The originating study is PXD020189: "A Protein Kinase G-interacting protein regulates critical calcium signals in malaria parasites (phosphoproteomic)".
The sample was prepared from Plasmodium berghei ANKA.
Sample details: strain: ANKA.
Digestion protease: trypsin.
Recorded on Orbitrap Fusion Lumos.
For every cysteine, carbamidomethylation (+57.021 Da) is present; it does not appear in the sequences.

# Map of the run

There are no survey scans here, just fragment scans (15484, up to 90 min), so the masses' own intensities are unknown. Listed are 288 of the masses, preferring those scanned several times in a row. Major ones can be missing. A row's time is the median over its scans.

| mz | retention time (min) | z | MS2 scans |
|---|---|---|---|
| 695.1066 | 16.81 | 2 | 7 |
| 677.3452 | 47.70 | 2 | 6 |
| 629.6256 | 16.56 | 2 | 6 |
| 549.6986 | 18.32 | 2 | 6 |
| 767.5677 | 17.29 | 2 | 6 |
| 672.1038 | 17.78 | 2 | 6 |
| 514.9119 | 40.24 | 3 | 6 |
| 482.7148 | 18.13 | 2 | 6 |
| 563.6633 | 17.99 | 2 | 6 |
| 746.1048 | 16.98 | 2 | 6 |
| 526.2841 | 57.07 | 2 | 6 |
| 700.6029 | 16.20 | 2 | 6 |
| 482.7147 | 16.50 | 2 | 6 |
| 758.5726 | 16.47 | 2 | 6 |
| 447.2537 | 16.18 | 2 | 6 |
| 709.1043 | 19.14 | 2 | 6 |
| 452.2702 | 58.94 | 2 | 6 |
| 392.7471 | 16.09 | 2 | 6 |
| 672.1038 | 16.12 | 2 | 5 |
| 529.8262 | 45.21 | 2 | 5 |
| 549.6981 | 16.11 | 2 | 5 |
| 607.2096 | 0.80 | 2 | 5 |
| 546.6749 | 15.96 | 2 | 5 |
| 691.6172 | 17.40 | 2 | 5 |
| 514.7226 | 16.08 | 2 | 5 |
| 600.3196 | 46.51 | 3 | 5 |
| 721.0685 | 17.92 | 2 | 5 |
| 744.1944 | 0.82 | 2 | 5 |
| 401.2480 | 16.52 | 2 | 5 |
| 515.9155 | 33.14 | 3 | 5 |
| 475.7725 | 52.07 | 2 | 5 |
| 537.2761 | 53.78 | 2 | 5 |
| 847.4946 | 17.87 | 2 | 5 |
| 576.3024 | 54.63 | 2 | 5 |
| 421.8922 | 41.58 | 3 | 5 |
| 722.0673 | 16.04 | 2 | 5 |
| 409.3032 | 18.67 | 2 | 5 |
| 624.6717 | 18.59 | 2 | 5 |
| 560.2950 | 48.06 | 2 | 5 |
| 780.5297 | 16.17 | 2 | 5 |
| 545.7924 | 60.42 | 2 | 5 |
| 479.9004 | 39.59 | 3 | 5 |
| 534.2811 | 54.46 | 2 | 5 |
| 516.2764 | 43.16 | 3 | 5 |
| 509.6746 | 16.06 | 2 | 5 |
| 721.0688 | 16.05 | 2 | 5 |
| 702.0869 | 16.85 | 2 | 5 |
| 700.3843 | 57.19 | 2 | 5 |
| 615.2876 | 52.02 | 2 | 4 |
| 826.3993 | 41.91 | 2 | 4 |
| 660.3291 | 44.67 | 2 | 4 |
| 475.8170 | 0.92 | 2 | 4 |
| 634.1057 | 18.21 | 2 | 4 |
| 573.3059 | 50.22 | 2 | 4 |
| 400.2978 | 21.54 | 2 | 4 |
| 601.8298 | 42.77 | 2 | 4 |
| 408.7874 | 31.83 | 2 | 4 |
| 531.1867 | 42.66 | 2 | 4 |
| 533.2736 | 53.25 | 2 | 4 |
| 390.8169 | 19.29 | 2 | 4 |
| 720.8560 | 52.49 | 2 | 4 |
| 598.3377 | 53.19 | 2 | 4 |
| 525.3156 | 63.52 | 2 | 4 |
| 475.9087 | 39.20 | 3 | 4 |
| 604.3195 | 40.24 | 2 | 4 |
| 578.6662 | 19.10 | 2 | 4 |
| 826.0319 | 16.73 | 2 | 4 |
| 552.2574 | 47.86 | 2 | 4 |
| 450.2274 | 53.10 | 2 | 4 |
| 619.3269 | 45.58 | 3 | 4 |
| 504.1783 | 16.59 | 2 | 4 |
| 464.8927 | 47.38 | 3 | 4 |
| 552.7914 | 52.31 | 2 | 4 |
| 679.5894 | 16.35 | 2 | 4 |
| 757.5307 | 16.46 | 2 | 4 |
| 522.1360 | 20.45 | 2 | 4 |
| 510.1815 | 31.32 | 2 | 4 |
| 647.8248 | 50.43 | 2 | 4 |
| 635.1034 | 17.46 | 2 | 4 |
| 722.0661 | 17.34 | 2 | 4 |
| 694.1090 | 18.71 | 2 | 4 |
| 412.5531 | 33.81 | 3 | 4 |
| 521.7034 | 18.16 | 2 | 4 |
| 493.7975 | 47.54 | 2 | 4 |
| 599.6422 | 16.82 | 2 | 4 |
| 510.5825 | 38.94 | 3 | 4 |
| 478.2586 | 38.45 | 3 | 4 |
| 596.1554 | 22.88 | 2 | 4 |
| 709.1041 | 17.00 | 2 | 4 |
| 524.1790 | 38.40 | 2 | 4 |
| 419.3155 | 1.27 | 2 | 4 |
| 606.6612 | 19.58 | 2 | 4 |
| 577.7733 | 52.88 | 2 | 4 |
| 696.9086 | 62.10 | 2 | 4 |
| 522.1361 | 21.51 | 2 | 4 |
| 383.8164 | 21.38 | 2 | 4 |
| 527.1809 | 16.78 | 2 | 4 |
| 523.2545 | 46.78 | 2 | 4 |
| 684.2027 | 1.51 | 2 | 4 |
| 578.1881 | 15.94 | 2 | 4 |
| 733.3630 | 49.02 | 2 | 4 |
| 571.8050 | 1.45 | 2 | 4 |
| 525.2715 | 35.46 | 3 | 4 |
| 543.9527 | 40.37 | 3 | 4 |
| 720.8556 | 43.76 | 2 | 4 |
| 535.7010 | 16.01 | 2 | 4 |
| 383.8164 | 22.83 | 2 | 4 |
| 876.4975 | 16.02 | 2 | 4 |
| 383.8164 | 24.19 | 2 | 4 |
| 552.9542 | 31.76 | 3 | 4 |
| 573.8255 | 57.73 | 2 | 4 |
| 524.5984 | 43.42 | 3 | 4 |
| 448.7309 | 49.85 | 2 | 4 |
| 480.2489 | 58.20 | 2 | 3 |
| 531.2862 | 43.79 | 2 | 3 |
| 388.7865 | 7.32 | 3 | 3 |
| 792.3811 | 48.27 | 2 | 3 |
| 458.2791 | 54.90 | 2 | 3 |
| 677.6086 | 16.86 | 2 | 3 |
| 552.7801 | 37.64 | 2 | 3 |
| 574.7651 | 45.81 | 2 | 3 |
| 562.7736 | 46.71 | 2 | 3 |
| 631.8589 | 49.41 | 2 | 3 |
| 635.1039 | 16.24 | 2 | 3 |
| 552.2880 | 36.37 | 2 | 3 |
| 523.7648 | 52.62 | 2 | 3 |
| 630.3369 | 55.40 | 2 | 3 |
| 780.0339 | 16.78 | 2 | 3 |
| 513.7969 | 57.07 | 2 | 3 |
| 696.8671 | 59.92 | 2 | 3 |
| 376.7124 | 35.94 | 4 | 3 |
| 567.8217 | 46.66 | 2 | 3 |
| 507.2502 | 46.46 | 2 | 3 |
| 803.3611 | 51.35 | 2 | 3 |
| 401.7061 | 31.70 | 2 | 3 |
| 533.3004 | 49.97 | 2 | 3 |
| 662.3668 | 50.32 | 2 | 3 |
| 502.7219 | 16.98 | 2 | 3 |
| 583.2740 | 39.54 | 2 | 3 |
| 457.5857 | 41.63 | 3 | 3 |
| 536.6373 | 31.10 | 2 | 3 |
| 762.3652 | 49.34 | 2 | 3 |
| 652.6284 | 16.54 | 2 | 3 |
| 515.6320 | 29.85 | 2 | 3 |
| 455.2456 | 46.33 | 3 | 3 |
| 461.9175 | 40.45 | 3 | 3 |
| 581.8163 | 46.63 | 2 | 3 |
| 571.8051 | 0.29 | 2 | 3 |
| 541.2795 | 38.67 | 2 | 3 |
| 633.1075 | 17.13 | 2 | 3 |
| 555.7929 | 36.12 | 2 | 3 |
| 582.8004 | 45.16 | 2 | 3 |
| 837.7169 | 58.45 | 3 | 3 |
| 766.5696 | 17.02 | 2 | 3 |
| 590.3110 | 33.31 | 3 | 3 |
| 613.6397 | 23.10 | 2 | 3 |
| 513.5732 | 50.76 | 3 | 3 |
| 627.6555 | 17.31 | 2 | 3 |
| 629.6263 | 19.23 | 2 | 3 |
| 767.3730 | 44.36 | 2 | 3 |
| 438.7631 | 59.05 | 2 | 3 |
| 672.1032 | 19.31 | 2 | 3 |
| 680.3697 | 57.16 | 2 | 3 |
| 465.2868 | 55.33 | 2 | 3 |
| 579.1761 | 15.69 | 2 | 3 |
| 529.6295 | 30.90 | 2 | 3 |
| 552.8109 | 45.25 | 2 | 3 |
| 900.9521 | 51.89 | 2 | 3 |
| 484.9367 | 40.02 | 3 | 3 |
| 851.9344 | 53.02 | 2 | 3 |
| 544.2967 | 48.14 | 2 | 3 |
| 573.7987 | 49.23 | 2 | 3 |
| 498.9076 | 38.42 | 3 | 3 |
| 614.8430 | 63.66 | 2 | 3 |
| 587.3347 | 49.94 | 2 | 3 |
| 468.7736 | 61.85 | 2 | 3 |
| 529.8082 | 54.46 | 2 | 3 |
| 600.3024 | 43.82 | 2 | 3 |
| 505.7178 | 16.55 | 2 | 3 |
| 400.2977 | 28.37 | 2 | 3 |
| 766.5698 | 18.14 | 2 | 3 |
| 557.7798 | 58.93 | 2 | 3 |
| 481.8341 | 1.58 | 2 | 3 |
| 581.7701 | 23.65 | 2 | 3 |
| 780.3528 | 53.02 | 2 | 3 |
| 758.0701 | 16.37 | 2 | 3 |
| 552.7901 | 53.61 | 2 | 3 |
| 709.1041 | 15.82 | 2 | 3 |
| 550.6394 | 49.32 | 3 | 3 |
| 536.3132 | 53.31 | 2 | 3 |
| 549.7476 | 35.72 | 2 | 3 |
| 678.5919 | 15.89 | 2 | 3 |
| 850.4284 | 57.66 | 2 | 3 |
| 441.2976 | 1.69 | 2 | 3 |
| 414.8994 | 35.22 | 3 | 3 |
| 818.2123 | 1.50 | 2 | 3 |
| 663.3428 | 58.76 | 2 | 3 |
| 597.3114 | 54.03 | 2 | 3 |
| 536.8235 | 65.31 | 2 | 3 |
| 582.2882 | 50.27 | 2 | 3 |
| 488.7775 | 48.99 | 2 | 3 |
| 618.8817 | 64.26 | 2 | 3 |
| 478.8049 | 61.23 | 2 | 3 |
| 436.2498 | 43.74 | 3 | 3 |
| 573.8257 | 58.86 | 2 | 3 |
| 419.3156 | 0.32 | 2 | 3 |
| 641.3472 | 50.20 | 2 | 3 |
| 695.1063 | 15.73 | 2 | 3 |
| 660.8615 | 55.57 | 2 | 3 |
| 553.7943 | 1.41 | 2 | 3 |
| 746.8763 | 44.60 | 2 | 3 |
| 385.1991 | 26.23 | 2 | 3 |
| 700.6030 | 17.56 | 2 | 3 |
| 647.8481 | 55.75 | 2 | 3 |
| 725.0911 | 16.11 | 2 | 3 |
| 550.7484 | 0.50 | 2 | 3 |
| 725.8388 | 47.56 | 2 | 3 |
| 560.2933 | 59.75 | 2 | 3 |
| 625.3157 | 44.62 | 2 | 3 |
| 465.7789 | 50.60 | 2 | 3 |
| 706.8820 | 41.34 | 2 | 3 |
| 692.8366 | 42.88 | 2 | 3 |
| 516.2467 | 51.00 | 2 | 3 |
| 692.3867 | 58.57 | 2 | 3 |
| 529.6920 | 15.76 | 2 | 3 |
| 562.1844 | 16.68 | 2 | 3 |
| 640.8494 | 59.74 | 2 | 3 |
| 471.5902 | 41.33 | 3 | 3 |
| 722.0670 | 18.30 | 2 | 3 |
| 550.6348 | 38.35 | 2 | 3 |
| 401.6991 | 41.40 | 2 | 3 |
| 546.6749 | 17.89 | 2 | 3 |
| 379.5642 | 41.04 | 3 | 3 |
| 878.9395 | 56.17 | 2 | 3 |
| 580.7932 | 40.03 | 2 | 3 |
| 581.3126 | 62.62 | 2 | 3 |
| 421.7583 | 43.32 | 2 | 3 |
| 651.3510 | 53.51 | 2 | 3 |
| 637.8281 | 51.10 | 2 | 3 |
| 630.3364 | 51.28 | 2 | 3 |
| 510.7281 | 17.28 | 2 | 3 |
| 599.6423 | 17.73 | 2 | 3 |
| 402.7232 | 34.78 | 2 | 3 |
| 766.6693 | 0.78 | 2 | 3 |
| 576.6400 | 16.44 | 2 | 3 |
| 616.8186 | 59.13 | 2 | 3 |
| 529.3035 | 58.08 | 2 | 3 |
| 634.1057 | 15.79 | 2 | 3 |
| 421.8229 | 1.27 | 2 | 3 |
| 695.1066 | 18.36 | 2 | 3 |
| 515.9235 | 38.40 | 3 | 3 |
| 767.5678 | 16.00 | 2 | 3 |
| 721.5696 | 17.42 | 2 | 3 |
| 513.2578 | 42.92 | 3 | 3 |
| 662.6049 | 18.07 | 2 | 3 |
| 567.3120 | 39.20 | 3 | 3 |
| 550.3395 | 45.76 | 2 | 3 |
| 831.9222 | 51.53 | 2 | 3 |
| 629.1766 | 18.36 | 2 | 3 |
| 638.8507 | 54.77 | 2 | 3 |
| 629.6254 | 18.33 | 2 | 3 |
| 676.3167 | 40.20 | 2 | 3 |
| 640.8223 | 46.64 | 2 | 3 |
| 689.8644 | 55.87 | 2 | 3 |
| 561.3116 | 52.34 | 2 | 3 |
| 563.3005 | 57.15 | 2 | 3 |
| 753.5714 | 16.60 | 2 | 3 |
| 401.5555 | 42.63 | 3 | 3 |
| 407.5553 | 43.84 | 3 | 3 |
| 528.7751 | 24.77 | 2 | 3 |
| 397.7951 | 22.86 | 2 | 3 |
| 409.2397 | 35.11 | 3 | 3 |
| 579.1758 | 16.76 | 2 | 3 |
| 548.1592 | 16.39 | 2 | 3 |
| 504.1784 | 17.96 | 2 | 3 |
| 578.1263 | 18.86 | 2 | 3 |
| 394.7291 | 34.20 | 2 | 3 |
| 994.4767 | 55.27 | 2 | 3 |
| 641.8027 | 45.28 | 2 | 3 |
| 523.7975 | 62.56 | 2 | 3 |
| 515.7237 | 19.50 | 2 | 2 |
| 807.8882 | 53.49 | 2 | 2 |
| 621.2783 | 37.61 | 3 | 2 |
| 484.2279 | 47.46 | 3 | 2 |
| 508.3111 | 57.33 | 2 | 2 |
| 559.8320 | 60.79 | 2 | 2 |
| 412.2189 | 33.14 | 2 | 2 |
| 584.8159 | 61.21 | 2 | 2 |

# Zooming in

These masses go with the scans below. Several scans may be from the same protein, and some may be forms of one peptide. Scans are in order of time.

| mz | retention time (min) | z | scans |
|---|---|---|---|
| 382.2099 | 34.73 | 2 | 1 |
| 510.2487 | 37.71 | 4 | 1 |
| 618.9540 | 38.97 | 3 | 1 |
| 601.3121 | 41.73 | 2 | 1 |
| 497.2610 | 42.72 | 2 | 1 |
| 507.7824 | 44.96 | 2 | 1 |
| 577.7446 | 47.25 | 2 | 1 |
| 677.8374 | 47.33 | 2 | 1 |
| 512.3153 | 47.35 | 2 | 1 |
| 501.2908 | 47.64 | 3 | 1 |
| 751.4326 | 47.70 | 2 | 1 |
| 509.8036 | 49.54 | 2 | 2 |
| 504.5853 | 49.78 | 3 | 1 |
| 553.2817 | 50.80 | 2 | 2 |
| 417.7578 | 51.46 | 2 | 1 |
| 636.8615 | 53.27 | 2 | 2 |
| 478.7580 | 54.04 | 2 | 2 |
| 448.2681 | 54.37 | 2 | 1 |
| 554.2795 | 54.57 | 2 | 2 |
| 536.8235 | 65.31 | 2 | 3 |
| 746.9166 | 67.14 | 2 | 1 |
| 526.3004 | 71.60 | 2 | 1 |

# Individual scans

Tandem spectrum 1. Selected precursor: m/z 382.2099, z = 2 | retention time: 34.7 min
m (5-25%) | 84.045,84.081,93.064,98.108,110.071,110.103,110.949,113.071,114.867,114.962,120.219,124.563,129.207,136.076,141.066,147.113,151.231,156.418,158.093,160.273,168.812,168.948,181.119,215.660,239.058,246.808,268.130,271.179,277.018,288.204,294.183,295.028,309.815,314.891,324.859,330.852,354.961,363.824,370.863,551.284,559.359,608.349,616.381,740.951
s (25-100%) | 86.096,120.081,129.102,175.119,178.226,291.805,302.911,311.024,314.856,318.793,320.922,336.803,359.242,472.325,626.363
Peptide: M[Oxidation]GSLALR (99%)
Ion assignments: 86.096 -> L/I immonium | 141.066 -> b2-CH4SO | 158.093 -> y1-NH3 | 175.119 -> y1 | 271.179 -> y2-NH3 | 288.204 -> y2 | 359.242 -> y3 | 472.325 -> y4 | 559.359 -> y5 | 616.381 -> y6

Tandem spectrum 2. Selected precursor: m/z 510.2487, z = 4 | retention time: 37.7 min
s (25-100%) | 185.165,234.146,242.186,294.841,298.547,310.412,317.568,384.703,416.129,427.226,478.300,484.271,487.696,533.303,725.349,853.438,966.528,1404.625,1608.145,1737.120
Peptide: EDNKNENEVLKSEFQSK (90%)
Ion assignments: 234.146 -> y2 | 427.226 -> y7++ | 533.303 -> y9++ | 725.349 -> y6 | 853.438 -> y7 | 966.528 -> y8

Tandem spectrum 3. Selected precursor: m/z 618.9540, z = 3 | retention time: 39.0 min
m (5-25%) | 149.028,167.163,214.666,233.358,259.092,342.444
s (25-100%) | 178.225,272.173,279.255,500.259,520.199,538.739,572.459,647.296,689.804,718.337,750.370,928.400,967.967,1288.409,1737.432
Peptide: YTKDEILNCAM[Oxidation]NNPR (90%)
Ion assignments: 272.173 -> y2 | 500.259 -> y4 | 647.296 -> y5 | 718.337 -> y6 | 750.370 -> b6

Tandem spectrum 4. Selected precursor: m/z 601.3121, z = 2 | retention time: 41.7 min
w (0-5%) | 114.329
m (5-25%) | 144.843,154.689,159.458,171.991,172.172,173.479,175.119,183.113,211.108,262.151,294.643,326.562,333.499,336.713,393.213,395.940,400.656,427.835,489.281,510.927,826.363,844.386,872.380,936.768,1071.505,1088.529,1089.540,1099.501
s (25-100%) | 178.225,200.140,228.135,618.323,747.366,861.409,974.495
Peptide: LNINEENISR (99%)
Ion assignments: 175.119 -> y1 | 200.140 -> a2 | 211.108 -> b2-NH3 | 228.135 -> b2 | 262.151 -> y2 | 489.281 -> y4 | 618.323 -> y5 | 747.366 -> y6 | 844.386 -> y7-NH3 | 861.409 -> y7 | 974.495 -> y8 | 1071.505 -> y9-NH3 | 1088.529 -> y9 | 1089.540 -> y9 M+1

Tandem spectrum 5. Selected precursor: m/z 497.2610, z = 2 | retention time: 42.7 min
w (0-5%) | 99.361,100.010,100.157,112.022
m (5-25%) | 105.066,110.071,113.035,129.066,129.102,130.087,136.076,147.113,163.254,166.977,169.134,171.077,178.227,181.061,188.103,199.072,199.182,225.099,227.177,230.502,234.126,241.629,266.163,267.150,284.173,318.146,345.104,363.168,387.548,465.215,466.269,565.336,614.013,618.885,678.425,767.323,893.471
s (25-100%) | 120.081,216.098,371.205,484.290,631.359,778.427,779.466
Peptide: TNFFLSHK (99%)
Ion assignments: 110.071 -> H immonium | 120.081 -> F immonium | 129.102 -> y1-H2O | 130.087 -> y1-NH3 | 147.113 -> y1 | 188.103 -> a2 | 199.072 -> b2-NH3 | 216.098 -> b2 | 225.099 -> int SH | 266.163 -> y2-H2O | 284.173 -> y2 | 363.168 -> b3 | 371.205 -> y3 | 484.290 -> y4 | 631.359 -> y5 | 778.427 -> y6
Probable co-eluting peptide: SQTLVGVYK [z=2] - 466.269 -> y4 | 565.336 -> y5 | 678.425 -> y6 | 779.466 -> y7

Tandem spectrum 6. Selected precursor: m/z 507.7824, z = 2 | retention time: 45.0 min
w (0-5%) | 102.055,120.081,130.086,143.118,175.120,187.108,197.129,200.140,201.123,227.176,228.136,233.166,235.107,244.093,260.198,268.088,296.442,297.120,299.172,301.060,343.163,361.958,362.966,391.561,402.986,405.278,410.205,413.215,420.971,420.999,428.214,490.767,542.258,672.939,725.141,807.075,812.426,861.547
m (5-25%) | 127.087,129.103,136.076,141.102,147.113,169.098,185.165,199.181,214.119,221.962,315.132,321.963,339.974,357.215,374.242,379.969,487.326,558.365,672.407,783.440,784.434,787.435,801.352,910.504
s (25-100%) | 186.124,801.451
Peptide: NVENALNLK (99%)
Ion assignments: 102.055 -> E immonium | 129.103 -> y1-H2O | 130.086 -> y1-NH3 | 147.113 -> y1 | 186.124 -> a2 | 200.140 -> int LN-CO | 214.119 -> b2 | 228.136 -> int LN | 244.093 -> int EN | 260.198 -> y2 | 297.120 -> int ENA-H2O | 299.172 -> int NAL | 315.132 -> int ENA | 343.163 -> b3 | 357.215 -> y3-NH3 | 374.242 -> y3 | 413.215 -> int NALN | 428.214 -> int ENAL | 487.326 -> y4 | 558.365 -> y5 | 672.407 -> y6 | 783.440 -> y7-H2O | 801.451 -> y7

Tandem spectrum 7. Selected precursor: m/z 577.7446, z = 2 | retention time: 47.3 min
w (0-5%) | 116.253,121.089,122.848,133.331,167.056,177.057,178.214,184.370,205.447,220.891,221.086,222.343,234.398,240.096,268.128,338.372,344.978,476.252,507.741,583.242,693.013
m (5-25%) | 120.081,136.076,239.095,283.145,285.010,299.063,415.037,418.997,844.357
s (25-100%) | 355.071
Peptide: YFNFSDM[Oxidation]SK (90%)
Ion assignments: 120.081 -> F immonium | 136.076 -> Y immonium | 240.096 -> y4-NH3++ | 283.145 -> a2 | 583.242 -> y5 | 844.357 -> y7

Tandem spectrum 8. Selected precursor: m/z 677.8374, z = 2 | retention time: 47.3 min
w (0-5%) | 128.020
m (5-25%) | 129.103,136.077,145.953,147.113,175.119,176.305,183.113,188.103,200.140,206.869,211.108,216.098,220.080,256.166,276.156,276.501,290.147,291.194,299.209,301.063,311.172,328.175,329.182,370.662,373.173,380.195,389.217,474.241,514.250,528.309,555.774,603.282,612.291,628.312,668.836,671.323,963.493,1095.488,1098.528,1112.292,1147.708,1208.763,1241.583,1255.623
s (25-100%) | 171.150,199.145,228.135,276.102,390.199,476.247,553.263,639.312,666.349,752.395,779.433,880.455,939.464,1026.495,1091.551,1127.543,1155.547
Peptide: INTSCILYNEK (99%)
Ion assignments: 129.103 -> y1-H2O | 136.077 -> Y immonium | 147.113 -> y1 | 188.103 -> int NT-CO | 200.140 -> a2 | 211.108 -> b2-NH3 | 216.098 -> int NT | 228.135 -> b2 | 276.156 -> y2 | 311.172 -> b3-H2O | 329.182 -> b3 | 373.173 -> y3-NH3 | 390.199 -> y3 | 553.263 -> y4 | 612.291 -> y10-H2O++ | 666.349 -> y5 | 668.836 -> parent-H2O++ | 671.323 -> b6-H2O | 779.433 -> y6 | 939.464 -> y7 | 1026.495 -> y8 | 1127.543 -> y9 | 1241.583 -> y10
Probable co-eluting peptide: VVGAM[Oxidation]QLYSVDR [z=2] - 175.119 -> y1 | 199.145 -> b2 | 256.166 -> b3 | 290.147 -> y2 | 389.217 -> y3 | 474.241 -> b5 | 476.247 -> y4 | 639.312 -> y5 | 752.395 -> y6 | 880.455 -> y7 | 1098.528 -> y9 | 1155.547 -> y10

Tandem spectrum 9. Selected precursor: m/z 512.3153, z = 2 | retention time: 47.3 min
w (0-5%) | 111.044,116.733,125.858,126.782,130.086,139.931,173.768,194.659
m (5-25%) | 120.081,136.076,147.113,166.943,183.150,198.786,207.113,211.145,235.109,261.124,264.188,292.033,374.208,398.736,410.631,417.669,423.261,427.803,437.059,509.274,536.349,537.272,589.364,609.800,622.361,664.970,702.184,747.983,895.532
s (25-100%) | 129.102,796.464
Peptide: KVPYIYLK (99%)
Ion assignments: 129.102 -> y1-H2O | 130.086 -> y1-NH3 | 136.076 -> Y immonium | 147.113 -> y1 | 211.145 -> b2-NH3 | 374.208 -> b6-NH3++ | 398.736 -> y6++ | 423.261 -> y3 | 536.349 -> y4 | 537.272 -> int PYIY | 796.464 -> y6 | 895.532 -> y7

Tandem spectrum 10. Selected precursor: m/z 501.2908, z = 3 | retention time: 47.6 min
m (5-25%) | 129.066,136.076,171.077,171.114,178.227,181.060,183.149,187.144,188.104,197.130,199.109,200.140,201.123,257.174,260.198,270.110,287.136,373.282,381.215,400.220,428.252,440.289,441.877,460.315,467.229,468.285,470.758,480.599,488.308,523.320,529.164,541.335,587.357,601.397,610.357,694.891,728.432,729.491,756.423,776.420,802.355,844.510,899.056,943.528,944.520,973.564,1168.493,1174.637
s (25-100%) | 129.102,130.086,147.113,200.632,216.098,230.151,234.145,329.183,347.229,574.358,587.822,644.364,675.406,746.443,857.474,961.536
Peptide: TKTPISQATNILSK (99%)
Ion assignments: 129.102 -> y1-H2O | 130.086 -> y1-NH3 | 147.113 -> y1 | 230.151 -> b2 | 234.145 -> y2 | 287.136 -> int SQA | 329.183 -> int ISQ | 347.229 -> y3 | 400.220 -> int ISQA | 428.252 -> b4 | 440.289 -> int KTPI | 460.315 -> y4 | 523.320 -> b5-H2O | 541.335 -> b5 | 574.358 -> y5 | 610.357 -> b6-H2O | 675.406 -> y6 | 728.432 -> y7-H2O | 746.443 -> y7 | 756.423 -> b7 | 857.474 -> y8-NH3 | 943.528 -> y9-H2O | 961.536 -> y9

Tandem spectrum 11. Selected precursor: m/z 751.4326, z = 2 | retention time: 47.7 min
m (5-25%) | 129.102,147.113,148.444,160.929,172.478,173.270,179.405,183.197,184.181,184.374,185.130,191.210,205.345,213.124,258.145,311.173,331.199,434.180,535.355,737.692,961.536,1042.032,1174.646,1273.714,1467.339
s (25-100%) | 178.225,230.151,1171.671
The same neutral mass as scan 10, at another charge and at about the same time. Shared peaks include that scan's b2, y1 and y9.
Peptide: TKTPISQATNILSK (90%)
Ion assignments: 129.102 -> y1-H2O | 147.113 -> y1 | 213.124 -> b2-NH3 | 230.151 -> b2 | 331.199 -> b3 | 961.536 -> y9 | 1171.671 -> y11

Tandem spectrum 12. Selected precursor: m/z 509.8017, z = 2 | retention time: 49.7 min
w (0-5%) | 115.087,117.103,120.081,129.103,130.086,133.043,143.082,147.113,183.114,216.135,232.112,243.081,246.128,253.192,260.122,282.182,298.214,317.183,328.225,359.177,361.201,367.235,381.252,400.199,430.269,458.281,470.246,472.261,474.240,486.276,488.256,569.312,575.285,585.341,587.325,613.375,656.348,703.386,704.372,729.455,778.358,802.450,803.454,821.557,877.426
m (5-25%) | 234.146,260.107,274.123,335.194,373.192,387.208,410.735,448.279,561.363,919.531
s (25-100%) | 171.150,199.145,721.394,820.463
Peptide: VVVCIITSK (99%)
Ion assignments: 129.103 -> y1-H2O | 130.086 -> y1-NH3 | 133.043 -> C(cam) immonium | 147.113 -> y1 | 171.150 -> a2 | 199.145 -> b2 | 216.135 -> y2-H2O | 232.112 -> int VC-CO | 234.146 -> y2 | 246.128 -> int CI-CO | 260.107 -> int VC | 274.123 -> int CI | 298.214 -> b3 | 317.183 -> y3-H2O | 328.225 -> int IIT | 335.194 -> y3 | 359.177 -> int VVC | 361.201 -> y6++ | 373.192 -> int VCI | 387.208 -> int CII | 410.735 -> y7++ | 430.269 -> y4-H2O | 448.279 -> y4 | 472.261 -> int VVCI | 486.276 -> int VCII | 488.256 -> int CIIT | 561.363 -> y5 | 703.386 -> y6-H2O | 704.372 -> y6-NH3 | 721.394 -> y6 | 802.450 -> y7-H2O | 803.454 -> y7-H2O M+1 | 820.463 -> y7 | 919.531 -> y8

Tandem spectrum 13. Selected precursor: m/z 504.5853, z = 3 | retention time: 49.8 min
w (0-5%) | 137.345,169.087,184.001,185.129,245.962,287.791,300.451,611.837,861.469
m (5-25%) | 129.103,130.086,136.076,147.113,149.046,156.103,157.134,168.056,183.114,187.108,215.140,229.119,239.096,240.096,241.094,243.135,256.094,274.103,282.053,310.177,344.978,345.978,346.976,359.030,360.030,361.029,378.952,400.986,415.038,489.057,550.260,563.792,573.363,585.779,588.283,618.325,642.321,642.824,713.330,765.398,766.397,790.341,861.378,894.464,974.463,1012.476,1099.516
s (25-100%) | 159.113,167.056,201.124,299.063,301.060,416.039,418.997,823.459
Peptide: DILASDALCKDYK (99%)
Ion assignments: 129.103 -> y1-H2O | 130.086 -> y1-NH3 | 136.076 -> Y immonium | 147.113 -> y1 | 201.124 -> a2 | 229.119 -> b2 | 256.094 -> int ASD-H2O | 274.103 -> int ASD | 310.177 -> y2 | 550.260 -> y9++ | 585.779 -> y10++ | 642.321 -> y11++ | 642.824 -> y11++ M+1 | 713.330 -> y5 | 1012.476 -> y8 | 1099.516 -> y9

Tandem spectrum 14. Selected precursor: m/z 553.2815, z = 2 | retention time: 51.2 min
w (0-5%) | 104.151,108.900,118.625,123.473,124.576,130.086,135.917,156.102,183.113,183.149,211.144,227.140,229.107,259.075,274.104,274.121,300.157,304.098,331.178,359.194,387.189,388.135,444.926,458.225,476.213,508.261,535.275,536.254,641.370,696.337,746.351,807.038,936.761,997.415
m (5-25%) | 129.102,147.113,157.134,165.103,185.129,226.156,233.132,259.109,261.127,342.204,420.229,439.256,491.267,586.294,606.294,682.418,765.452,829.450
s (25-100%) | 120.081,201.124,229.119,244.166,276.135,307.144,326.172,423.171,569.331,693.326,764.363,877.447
Relative to scan 13, the neutral mass is about 406.19 Da lighter. Shared peaks include scan 13's b2 and y1. Shifted by that mass: that scan's y5 to 307.144 (y2 here), y8 to 606.294 (y5 here), y9 to 693.326 (y6 here).
Peptide: DILASDALCK (99%)
Ion assignments: 129.102 -> y1-H2O | 130.086 -> y1-NH3 | 147.113 -> y1 | 157.134 -> int LA-CO | 185.129 -> int LA | 201.124 -> a2 | 229.119 -> b2 | 274.104 -> int ASD | 274.121 -> int LC | 300.157 -> int DAL | 307.144 -> y2 | 342.204 -> b3 | 387.189 -> int LASD | 420.229 -> y3 | 491.267 -> y4 | 606.294 -> y5 | 693.326 -> y6 | 746.351 -> y7-H2O | 764.363 -> y7 | 877.447 -> y8
Probable co-eluting peptide: FQM[Oxidation]IPLDPK [z=2] - 244.166 -> y2 | 276.135 -> b2 | 359.194 -> y3 | 423.171 -> b3 | 536.254 -> b4 | 569.331 -> y5 | 682.418 -> y6 | 829.450 -> y7

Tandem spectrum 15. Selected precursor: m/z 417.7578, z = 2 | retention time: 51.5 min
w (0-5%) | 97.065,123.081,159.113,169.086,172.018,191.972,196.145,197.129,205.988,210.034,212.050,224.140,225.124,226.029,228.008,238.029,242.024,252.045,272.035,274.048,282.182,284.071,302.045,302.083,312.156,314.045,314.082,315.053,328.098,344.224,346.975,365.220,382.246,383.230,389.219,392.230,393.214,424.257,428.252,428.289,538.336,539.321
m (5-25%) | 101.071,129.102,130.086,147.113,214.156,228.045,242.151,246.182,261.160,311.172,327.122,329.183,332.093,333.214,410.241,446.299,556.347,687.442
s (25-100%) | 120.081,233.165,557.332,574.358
Peptide: FIQLSVK (99%)
Ion assignments: 101.071 -> Q immonium | 120.081 -> F immonium | 129.102 -> y1-H2O | 130.086 -> y1-NH3 | 147.113 -> y1 | 214.156 -> int IQ-CO | 233.165 -> a2 | 242.151 -> int IQ | 246.182 -> y2 | 261.160 -> b2 | 311.172 -> int QLS-H2O | 329.183 -> int QLS | 333.214 -> y3 | 344.224 -> y6++ | 389.219 -> b3 | 428.252 -> int QLSV | 428.289 -> y4-H2O | 446.299 -> y4 | 556.347 -> y5-H2O | 557.332 -> y5-NH3 | 574.358 -> y5 | 687.442 -> y6

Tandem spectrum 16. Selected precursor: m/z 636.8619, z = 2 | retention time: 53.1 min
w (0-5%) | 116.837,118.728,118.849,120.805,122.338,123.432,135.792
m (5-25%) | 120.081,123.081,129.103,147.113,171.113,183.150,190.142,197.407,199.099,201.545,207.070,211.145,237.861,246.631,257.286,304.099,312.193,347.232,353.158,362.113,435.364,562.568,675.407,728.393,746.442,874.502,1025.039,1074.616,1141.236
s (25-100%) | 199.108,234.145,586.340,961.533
Relative to scan 10, this peptide measures about 229.14 Da lighter. Shared peaks include that scan's y1, y2, y3, y6, y7 and y9. Moved by the same mass: that scan's b4 to 199.108 (b2 here), b5 to 312.193 (b3 here).
Peptide: TPISQATNILSK (99%)
Ion assignments: 129.103 -> y1-H2O | 147.113 -> y1 | 171.113 -> a2 | 183.150 -> int PI-CO | 199.108 -> b2 | 211.145 -> int PI | 234.145 -> y2 | 312.193 -> b3 | 347.232 -> y3 | 586.340 -> y11++ | 675.407 -> y6 | 746.442 -> y7 | 874.502 -> y8 | 961.533 -> y9 | 1074.616 -> y10

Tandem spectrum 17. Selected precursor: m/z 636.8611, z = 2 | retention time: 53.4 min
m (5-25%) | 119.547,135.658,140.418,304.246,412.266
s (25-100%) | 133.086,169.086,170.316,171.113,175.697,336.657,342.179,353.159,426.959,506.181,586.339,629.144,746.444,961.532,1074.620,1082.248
The same precursor as scan 16 and at about the same time. The peaks in common include scan 16's y7, y9, y10 and y11++.
Peptide: TPISQATNILSK (90%)
Ion assignments: 171.113 -> a2 | 586.339 -> y11++ | 746.444 -> y7 | 961.532 -> y9 | 1074.620 -> y10

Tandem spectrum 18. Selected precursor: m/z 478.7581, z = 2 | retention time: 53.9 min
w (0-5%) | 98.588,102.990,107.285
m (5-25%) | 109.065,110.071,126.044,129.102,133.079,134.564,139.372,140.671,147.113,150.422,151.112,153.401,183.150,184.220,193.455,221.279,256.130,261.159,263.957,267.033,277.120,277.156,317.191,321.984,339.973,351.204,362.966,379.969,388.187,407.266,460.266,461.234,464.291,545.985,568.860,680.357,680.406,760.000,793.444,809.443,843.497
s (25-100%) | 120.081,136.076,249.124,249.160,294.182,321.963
Peptide: YLSELGFK (75%); alternatively FESSVLFK (15%)
More than one peptide fits the precursor and some of the fragments.
Ion assignments under the best match: 120.081 -> F immonium | 129.102 -> y1-H2O | 136.076 -> Y immonium | 147.113 -> y1 | 249.160 -> a2 | 277.156 -> b2 | 294.182 -> y2 | 351.204 -> y3 | 464.291 -> y4 | 680.357 -> y6 | 793.444 -> y7

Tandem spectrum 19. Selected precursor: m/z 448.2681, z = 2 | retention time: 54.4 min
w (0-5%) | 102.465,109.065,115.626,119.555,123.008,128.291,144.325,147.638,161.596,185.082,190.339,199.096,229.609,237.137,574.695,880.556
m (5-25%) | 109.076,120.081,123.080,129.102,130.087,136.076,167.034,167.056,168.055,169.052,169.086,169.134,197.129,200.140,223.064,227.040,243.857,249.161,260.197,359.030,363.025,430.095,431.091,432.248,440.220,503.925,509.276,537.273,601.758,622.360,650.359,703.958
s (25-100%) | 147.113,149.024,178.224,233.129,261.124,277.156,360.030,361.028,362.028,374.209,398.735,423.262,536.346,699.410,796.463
Against scan 9, the neutral mass is about 128.09 Da lighter. Shared peaks include that scan's y1, y3, y4, y6 and y6++.
Peptide: VPYIYLK (99%)
Ion assignments: 129.102 -> y1-H2O | 130.087 -> y1-NH3 | 136.076 -> Y immonium | 147.113 -> y1 | 169.134 -> a2 | 197.129 -> b2 | 260.197 -> y2 | 374.209 -> int PYI | 398.735 -> y6++ | 423.262 -> y3 | 440.220 -> int YIY | 536.346 -> y4 | 537.273 -> int PYIY | 650.359 -> int PYIYL | 699.410 -> y5 | 796.463 -> y6

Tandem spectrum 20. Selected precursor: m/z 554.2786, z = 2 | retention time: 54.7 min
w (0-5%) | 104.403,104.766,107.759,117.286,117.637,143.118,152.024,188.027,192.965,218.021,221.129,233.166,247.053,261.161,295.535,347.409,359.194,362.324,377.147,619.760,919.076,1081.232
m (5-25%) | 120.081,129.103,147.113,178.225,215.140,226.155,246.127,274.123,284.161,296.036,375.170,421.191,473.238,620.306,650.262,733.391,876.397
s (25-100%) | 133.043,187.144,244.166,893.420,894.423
Peptide: TLCLFNDPK (99%)
Ion assignments: 120.081 -> F immonium | 129.103 -> y1-H2O | 133.043 -> C(cam) immonium | 147.113 -> y1 | 187.144 -> a2 | 215.140 -> b2 | 226.155 -> y2-H2O | 233.166 -> int LF-CO | 244.166 -> y2 | 246.127 -> int LC-CO | 261.161 -> int LF | 274.123 -> int LC | 359.194 -> y3 | 375.170 -> b3 | 377.147 -> int FND | 421.191 -> int CLF | 473.238 -> y4 | 620.306 -> y5 | 733.391 -> y6 | 876.397 -> y7-NH3 | 893.420 -> y7 | 894.423 -> y7 M+1

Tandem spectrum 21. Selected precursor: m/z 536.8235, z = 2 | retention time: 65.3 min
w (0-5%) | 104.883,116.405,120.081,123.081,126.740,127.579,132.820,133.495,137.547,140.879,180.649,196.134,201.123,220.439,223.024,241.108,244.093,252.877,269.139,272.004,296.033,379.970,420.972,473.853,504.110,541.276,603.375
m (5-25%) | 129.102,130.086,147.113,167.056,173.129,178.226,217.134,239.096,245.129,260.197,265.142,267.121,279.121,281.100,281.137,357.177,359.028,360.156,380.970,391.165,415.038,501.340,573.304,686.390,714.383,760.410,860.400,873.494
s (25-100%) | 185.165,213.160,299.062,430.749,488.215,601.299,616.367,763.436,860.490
Peptide: IVPFDQIIK (99%)
Ion assignments: 120.081 -> F immonium | 129.102 -> y1-H2O | 130.086 -> y1-NH3 | 147.113 -> y1 | 185.165 -> a2 | 213.160 -> b2 | 217.134 -> int PF-CO | 244.093 -> int DQ | 245.129 -> int PF | 260.197 -> y2 | 357.177 -> int DQI | 360.156 -> int PFD | 391.165 -> int FDQ | 430.749 -> y7++ | 488.215 -> int PFDQ | 501.340 -> y4 | 601.299 -> int PFDQI | 616.367 -> y5 | 714.383 -> int PFDQII | 763.436 -> y6 | 860.490 -> y7

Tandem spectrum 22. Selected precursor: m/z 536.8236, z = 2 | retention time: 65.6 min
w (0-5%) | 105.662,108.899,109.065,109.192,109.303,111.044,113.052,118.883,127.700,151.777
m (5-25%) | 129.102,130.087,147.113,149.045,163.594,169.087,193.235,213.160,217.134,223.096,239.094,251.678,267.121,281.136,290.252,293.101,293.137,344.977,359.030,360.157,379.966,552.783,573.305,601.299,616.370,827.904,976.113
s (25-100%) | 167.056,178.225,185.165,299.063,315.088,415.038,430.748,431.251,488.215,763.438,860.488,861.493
Same precursor as scan 21 and at about the same time. The peaks in common include that scan's b2, y1, y5, y6, y7 and y7++.
Peptide: IVPFDQIIK (95%)
Ion assignments: 129.102 -> y1-H2O | 130.087 -> y1-NH3 | 147.113 -> y1 | 185.165 -> a2 | 213.160 -> b2 | 360.157 -> int PFD | 430.748 -> y7++ | 431.251 -> y7++ M+1 | 488.215 -> int PFDQ | 601.299 -> int PFDQI | 616.370 -> y5 | 763.438 -> y6 | 860.488 -> y7 | 861.493 -> y7 M+1

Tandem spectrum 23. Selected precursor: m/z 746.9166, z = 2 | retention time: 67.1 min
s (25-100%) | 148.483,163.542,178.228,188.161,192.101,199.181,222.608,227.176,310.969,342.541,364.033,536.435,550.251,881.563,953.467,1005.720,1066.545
Peptide: IISIIDGSGVLYDK (60%); alternatively another sequence or form (40%)
Ion assignments: 199.181 -> a2 | 227.176 -> b2 | 953.467 -> y9 | 1066.545 -> y10

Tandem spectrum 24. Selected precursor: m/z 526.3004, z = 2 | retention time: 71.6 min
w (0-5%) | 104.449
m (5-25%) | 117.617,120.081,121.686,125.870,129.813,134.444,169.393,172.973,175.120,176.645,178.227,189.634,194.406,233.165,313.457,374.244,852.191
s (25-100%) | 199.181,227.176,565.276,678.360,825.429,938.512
Peptide: LLFLNFER (99%)
Ion assignments: 120.081 -> F immonium | 175.120 -> y1 | 199.181 -> a2 | 227.176 -> b2 | 374.244 -> b3 | 565.276 -> y4 | 678.360 -> y5 | 825.429 -> y6 | 938.512 -> y7

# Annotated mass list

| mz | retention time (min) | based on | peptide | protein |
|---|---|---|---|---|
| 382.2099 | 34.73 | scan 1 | M[Oxidation]GSLALR | Glutamate dehydrogenase, putative (A0A509ANY7) |
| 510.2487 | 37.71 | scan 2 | EDNKNENEVLKSEFQSK | Glutamate dehydrogenase, putative (A0A509ANY7) |
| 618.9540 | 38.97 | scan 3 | YTKDEILNCAM[Oxidation]NNPR | Glutamate dehydrogenase, putative (A0A509ANY7) |
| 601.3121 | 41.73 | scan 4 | LNINEENISR | Glutamate dehydrogenase, putative (A0A509ANY7) |
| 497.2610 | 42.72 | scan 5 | TNFFLSHK | Glutamate dehydrogenase, putative (A0A509ANY7) |
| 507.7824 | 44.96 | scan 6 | NVENALNLK | Glutamate dehydrogenase, putative (A0A509ANY7) |
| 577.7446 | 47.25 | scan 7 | YFNFSDM[Oxidation]SK | Glutamate dehydrogenase, putative (A0A509ANY7) |
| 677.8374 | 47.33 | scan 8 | INTSCILYNEK | Glutamate dehydrogenase, putative (A0A509ANY7) |
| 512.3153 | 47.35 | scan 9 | KVPYIYLK | Glutamate dehydrogenase, putative (A0A509ANY7) |
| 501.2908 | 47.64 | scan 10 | TKTPISQATNILSK | Glutamate dehydrogenase, putative (A0A509ANY7) |
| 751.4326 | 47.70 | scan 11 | TKTPISQATNILSK | Glutamate dehydrogenase, putative (A0A509ANY7) |
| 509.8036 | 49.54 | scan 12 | VVVCIITSK | Glutamate dehydrogenase, putative (A0A509ANY7) |
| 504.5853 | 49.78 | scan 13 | DILASDALCKDYK | Glutamate dehydrogenase, putative (A0A509ANY7) |
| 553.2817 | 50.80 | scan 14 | DILASDALCK | Glutamate dehydrogenase, putative (A0A509ANY7) |
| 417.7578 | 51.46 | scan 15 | FIQLSVK | Glutamate dehydrogenase, putative (A0A509ANY7) |
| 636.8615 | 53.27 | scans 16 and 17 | TPISQATNILSK | Glutamate dehydrogenase, putative (A0A509ANY7) |
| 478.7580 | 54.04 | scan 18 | YLSELGFK (uncertain) | Glutamate dehydrogenase, putative (A0A509ANY7), if the peptide is right |
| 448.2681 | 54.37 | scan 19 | VPYIYLK | Glutamate dehydrogenase, putative (A0A509ANY7) |
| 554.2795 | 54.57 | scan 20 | TLCLFNDPK | Glutamate dehydrogenase, putative (A0A509ANY7) |
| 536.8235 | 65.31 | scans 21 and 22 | IVPFDQIIK | Glutamate dehydrogenase, putative (A0A509ANY7) |
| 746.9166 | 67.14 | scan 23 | IISIIDGSGVLYDK (uncertain) | Glutamate dehydrogenase, putative (A0A509ANY7), if the peptide is right |
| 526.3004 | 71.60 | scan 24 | LLFLNFER | Glutamate dehydrogenase, putative (A0A509ANY7) |

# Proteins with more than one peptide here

- Scans 1, 2, 3, 4, 5, 6, 7, 8, 9, 10, 11, 12, 13, 14, 15, 16, 17, 19, 20, 21, 22 and 24: 19 peptides of Glutamate dehydrogenase, putative (PBANKA_1228200, A0A509ANY7). These scans cover residues 83-91, 140-148, 304-310, 322-337, 368-376, 403-417, 421-428, 489-496, 682-698, 825-834, 888-898, 1107-1120, 1128-1140 and 1157-1173 of its 1212 residues. Scans 18 and 23 may belong here too.